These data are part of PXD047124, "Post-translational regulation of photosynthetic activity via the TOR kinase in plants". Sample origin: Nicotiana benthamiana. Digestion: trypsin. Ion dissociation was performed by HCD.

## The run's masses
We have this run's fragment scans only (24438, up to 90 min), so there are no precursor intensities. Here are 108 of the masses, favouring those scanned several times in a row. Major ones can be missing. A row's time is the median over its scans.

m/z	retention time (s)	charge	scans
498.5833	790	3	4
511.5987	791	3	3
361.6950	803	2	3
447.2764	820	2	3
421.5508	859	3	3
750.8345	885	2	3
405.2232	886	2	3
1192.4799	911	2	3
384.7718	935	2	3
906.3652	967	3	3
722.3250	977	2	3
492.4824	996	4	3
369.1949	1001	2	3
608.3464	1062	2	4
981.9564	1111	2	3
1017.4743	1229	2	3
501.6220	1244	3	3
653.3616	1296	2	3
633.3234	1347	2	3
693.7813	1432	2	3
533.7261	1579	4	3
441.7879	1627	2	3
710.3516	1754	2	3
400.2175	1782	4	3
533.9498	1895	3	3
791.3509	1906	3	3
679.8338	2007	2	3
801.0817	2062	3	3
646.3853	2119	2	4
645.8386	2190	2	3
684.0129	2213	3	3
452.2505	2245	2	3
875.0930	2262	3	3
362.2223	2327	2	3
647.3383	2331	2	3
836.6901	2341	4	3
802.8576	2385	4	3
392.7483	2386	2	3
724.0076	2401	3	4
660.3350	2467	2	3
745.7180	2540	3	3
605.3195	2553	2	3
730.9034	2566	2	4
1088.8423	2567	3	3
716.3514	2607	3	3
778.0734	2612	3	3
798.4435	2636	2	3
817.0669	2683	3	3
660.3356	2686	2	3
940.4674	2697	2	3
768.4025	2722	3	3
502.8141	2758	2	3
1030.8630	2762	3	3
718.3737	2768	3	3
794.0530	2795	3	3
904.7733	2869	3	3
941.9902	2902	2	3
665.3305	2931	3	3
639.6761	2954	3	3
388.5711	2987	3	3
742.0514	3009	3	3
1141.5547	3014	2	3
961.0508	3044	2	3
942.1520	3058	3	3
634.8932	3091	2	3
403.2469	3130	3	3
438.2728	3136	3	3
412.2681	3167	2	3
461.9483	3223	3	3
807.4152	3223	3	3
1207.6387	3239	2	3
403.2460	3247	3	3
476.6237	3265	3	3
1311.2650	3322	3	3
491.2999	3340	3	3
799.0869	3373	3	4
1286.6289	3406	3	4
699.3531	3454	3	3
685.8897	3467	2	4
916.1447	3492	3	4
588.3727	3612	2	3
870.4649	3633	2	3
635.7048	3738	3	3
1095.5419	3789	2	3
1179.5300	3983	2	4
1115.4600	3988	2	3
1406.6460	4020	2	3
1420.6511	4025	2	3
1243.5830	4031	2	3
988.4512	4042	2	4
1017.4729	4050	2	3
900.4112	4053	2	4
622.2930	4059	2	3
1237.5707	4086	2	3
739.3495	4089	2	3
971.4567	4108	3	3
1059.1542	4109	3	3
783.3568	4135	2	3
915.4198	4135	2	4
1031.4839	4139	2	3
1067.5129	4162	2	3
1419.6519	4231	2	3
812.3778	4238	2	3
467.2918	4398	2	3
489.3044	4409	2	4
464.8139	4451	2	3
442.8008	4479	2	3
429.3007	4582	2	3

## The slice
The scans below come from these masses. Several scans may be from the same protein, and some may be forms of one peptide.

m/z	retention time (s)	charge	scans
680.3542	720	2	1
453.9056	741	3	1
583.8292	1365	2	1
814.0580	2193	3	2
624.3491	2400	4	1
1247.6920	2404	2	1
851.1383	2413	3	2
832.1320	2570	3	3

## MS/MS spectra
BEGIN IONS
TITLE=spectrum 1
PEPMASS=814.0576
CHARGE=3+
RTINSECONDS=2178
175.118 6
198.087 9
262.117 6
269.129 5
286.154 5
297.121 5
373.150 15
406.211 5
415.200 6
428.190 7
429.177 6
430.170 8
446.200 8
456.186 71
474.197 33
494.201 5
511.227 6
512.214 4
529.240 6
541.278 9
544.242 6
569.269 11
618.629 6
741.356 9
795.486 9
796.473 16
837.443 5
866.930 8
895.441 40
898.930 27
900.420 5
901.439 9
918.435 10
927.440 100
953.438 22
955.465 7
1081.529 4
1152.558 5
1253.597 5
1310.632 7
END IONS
Assignments:
mz,ion
262.12,internal-FN
373.15,b3+
406.21,y3+
415.20,internal-PGLM(+15.99)
446.20,a4+
456.19,b4-H2O+
474.20,b4+
544.24,internal-PGLM(+15.99)E
569.27,b5-H2O+
741.36,b7+
895.44,y17-CH4SO++
918.44,y17-H2O++
927.44,y17++
953.44,y8+
1081.53,y9+
1152.56,y10+
1310.63,y12+
Putative IDs:
1. (-17.03)-QFNTIPGLM(+15.99)EGTAKPDYATC(+57.02)VK, probability 0.90
Source protein: H(+)-exporting diphosphatase (NbPPA1.1, A0A238MN04, Nicotiana benthamiana)

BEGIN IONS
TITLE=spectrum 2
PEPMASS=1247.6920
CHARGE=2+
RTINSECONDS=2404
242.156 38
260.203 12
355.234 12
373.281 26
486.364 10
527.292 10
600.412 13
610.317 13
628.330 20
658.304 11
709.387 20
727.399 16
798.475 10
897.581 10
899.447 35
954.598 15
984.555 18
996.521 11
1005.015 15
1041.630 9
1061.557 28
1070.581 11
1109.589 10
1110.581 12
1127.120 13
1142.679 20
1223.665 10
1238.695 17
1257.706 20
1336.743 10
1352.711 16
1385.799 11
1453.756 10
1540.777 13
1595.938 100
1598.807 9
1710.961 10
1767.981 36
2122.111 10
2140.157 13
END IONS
Assignments:
mz,ion
355.23,b4+
373.28,y3+
486.36,y4+
600.41,y5+
610.32,b7-H2O+
628.33,b7+
709.39,b8-H2O+
727.40,b8+
798.48,y15++
897.58,y8+
899.45,b10+
954.60,y9+
984.56,y19++
1005.02,b21++
1041.63,y10+
1061.56,b22++
1070.58,y21++
1109.59,b12+
1127.12,y22++
1142.68,y11+
1238.70,precursor-H2O++
1257.71,y12+
1352.71,b14+
1385.80,y13+
1453.76,b15+
1540.78,b16+
1595.94,y15+
1710.96,y16+
1767.98,y17+
2122.11,b22+
2140.16,y21+
Putative IDs:
1. AAVIGDTVGDPLKDTSGPSLNILIK, probability 0.99
Source protein: H(+)-exporting diphosphatase (NbPPA1.1, A0A238MN04, Nicotiana benthamiana)

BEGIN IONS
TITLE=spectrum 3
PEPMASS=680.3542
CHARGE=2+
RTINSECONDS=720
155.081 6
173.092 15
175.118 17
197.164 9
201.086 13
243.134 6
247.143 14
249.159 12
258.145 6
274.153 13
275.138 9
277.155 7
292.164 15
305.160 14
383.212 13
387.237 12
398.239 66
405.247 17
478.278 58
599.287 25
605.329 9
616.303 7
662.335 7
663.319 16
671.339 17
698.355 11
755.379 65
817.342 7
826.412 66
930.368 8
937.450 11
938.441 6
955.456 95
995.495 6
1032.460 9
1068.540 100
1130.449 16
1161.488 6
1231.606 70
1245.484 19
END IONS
Assignments:
mz,ion
173.09,internal-EA-CO
175.12,y1+
201.09,internal-EA
243.13,internal-IE
249.16,internal-YI-CO
274.15,b2-H2O+
275.14,b2-NH3+
277.16,internal-YI
292.16,b2+
383.21,y3+
387.24,b3-H2O+
405.25,b3+
599.29,y5+
605.33,b5+
616.30,y11++
671.34,precursor-H2O++
698.36,y6+
755.38,y7+
826.41,y8+
937.45,y9-H2O+
955.46,y9+
1068.54,y10+
1231.61,y11+
Putative IDs:
1. KYIEAGVSEHAR, probability 0.99
Source protein: H(+)-exporting diphosphatase (NbPPA1.1, A0A238MN04, Nicotiana benthamiana)

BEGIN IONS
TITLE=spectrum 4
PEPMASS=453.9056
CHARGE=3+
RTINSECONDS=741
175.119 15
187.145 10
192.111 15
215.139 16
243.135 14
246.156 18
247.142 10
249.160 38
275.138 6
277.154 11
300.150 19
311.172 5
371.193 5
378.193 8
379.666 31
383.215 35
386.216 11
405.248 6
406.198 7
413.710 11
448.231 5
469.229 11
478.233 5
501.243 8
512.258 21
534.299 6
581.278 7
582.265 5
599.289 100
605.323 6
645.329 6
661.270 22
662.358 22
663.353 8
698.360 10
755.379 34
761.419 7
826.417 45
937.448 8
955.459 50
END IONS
The same neutral mass as scan 3, at another charge and at about the same time. Recurring here: that scan's b5+, y1+, y3+, y5+, y6+, y7+, y8+ and y9+.
Assignments:
mz,ion
175.12,y1+
192.11,y3++
215.14,internal-IE-CO
243.14,internal-IE
246.16,y2+
249.16,internal-YI-CO
275.14,b2-NH3+
277.15,internal-YI
300.15,y5++
371.19,internal-IEAG
378.19,y7++
383.22,y3+
405.25,b3+
406.20,internal-YIE
413.71,y8++
448.23,precursor-NH3+++
469.23,y9-H2O++
478.23,y9++
512.26,y4+
581.28,y5-H2O+
582.27,y5-NH3+
599.29,y5+
605.32,b5+
645.33,b6-NH3+
698.36,y6+
755.38,y7+
761.42,b7+
826.42,y8+
937.45,y9-H2O+
955.46,y9+
Putative IDs:
1. KYIEAGVSEHAR, probability 0.99
Source protein: H(+)-exporting diphosphatase (NbPPA1.1, A0A238MN04, Nicotiana benthamiana)

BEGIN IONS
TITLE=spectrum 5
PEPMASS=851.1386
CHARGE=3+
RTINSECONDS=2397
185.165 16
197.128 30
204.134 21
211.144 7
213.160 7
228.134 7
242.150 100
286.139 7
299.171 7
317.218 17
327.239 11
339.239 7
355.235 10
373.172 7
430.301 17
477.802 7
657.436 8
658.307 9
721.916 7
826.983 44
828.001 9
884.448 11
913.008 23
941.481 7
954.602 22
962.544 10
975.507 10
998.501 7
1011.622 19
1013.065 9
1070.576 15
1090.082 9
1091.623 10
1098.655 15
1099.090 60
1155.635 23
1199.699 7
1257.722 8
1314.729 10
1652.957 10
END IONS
Assignments: no ion series assigned
Putative IDs: unassigned

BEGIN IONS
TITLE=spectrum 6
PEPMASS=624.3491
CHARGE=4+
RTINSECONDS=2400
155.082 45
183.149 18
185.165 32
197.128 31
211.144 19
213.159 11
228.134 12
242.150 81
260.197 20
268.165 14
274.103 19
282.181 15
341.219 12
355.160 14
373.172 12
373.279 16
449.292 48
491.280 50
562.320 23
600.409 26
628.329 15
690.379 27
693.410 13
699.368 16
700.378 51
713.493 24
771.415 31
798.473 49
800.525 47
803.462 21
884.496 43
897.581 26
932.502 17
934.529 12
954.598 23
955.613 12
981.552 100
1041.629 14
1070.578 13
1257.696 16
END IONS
The same neutral mass as scan 2, in a different charge state and at about the same time. Recurring here: that scan's y3+, y5+, y8+, y9+, y10+, y12+, y15++ and y21++.
Assignments:
mz,ion
155.08,internal-GP
183.15,internal-PL-CO
185.17,internal-VI-CO
211.14,internal-PL
213.16,internal-VI
228.13,internal-LN
242.15,b3+
260.20,y2+
274.10,internal-GDT
341.22,internal-LNI
373.17,internal-GDTV
373.28,y3+
449.29,y8++
600.41,y5+
628.33,b7+
693.41,y13++
713.49,y6+
798.47,y15++
800.53,y7+
884.50,y17++
897.58,y8+
954.60,y9+
1041.63,y10+
1070.58,y21++
1257.70,y12+
Putative IDs:
1. AAVIGDTVGDPLKDTSGPSLNILIK, probability 0.99
Source protein: H(+)-exporting diphosphatase (NbPPA1.1, A0A238MN04, Nicotiana benthamiana)

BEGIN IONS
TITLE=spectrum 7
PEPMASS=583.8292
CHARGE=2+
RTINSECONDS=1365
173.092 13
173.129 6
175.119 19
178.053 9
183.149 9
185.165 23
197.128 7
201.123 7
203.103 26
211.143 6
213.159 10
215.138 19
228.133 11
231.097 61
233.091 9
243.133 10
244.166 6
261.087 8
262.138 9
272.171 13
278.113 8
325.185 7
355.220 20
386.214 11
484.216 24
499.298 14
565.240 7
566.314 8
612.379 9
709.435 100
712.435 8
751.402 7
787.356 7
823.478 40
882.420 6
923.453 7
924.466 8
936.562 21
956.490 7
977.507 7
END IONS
Assignments:
mz,ion
175.12,y1+
183.15,internal-PI-CO
203.10,a2+
211.14,internal-PI
215.14,internal-EI-CO
228.13,internal-IN
231.10,b2+
243.13,internal-EI
272.17,y2+
325.19,internal-INP
355.22,y6++
386.21,y3+
499.30,y4+
612.38,y5+
709.44,y6+
823.48,y7+
936.56,y8+
Putative IDs:
1. TEINPILNPR, probability 0.99
Source protein: Transcriptional corepressor LEUNIG isoform X1 (LOC104235190, A0A1U7XC17, Nicotiana sylvestris)

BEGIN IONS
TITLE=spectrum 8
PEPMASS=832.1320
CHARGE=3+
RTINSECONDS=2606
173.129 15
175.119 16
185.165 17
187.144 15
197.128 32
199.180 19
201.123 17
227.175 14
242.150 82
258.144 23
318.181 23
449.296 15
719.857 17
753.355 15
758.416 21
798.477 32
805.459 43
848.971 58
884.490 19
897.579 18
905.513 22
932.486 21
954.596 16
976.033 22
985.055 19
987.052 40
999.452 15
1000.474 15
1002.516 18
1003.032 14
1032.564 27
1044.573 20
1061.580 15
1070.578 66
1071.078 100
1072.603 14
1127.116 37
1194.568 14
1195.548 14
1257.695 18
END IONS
The same neutral mass as scan 2, at another charge, but 3 min later. Shared peaks include scan 2's y8+, y9+, y12+, y15++, y21++ and y22++.
Assignments:
mz,ion
187.14,y3++
242.15,b3+
258.14,internal-TVG
449.30,y8++
798.48,y15++
884.49,y17++
897.58,y8+
954.60,y9+
976.03,y19-NH3++
1061.58,y21-H2O++
1070.58,y21++
1071.08,y21++ 13C
1127.12,y22++
1257.70,y12+
Putative IDs:
1. AAVIGDTVGDPLKDTSGPSLNILIK, probability 0.90
Source protein: H(+)-exporting diphosphatase (NbPPA1.1, A0A238MN04, Nicotiana benthamiana)

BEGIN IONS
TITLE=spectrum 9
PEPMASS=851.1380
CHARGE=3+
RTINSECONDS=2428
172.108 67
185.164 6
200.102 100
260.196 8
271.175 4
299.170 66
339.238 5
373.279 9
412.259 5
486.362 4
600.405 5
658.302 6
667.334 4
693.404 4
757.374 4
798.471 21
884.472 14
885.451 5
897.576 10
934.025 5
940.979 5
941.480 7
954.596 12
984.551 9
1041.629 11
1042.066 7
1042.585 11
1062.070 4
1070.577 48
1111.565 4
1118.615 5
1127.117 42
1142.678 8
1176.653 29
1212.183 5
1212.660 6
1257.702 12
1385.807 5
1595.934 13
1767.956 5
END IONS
Compared with scan 8, this peptide measures about 57.02 Da heavier. The peaks in common include that scan's y8+, y9+, y12+, y15++, y21++ and y22++. Moved by the same mass: that scan's b3+ to 299.17.
Assignments:
mz,ion
172.11,a2+
200.10,b2+
260.20,y2+
271.18,a3+
299.17,b3+
339.24,internal-PLK
373.28,y3+
412.26,b4+
486.36,y4+
600.41,y5+
667.33,b7-H2O+
693.40,y13++
798.47,y15++
897.58,y8+
934.03,y18++
954.60,y9+
984.55,y19++
1041.63,y10+
1042.07,y20++
1062.07,y21-NH3++
1070.58,y21++
1127.12,y22++
1142.68,y11+
1176.65,y23++
1257.70,y12+
1385.81,y13+
1595.93,y15+
Putative IDs:
1. (+57.02)-AAVIGDTVGDPLKDTSGPSLNILIK, probability 0.75
Source protein: H(+)-exporting diphosphatase (NbPPA1.1, A0A238MN04, Nicotiana benthamiana), if the peptide is right

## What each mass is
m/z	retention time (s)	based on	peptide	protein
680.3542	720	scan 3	KYIEAGVSEHAR	NbPPA1.1
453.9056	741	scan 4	KYIEAGVSEHAR	NbPPA1.1
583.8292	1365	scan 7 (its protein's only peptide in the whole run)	TEINPILNPR	Transcriptional corepressor LEUNIG isoform X1 (A0A1U7XC17) (rests on one peptide)
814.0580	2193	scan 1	(-17.03)-QFNTIPGLM(+15.99)EGTAKPDYATC(+57.02)VK	NbPPA1.1
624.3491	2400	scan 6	AAVIGDTVGDPLKDTSGPSLNILIK	NbPPA1.1
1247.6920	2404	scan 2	AAVIGDTVGDPLKDTSGPSLNILIK	NbPPA1.1
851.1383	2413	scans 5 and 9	(+57.02)-AAVIGDTVGDPLKDTSGPSLNILIK (uncertain)	NbPPA1.1, if the peptide is right
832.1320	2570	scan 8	AAVIGDTVGDPLKDTSGPSLNILIK	NbPPA1.1

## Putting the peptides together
- Scans 1, 2, 3, 4, 6 and 8: 3 peptides of H(+)-exporting diphosphatase (NbPPA1.1, A0A238MN04, Nicotiana benthamiana). These scans cover residues 611-632, 695-706 and 718-742 of its 766 residues. Scan 9 may belong here too.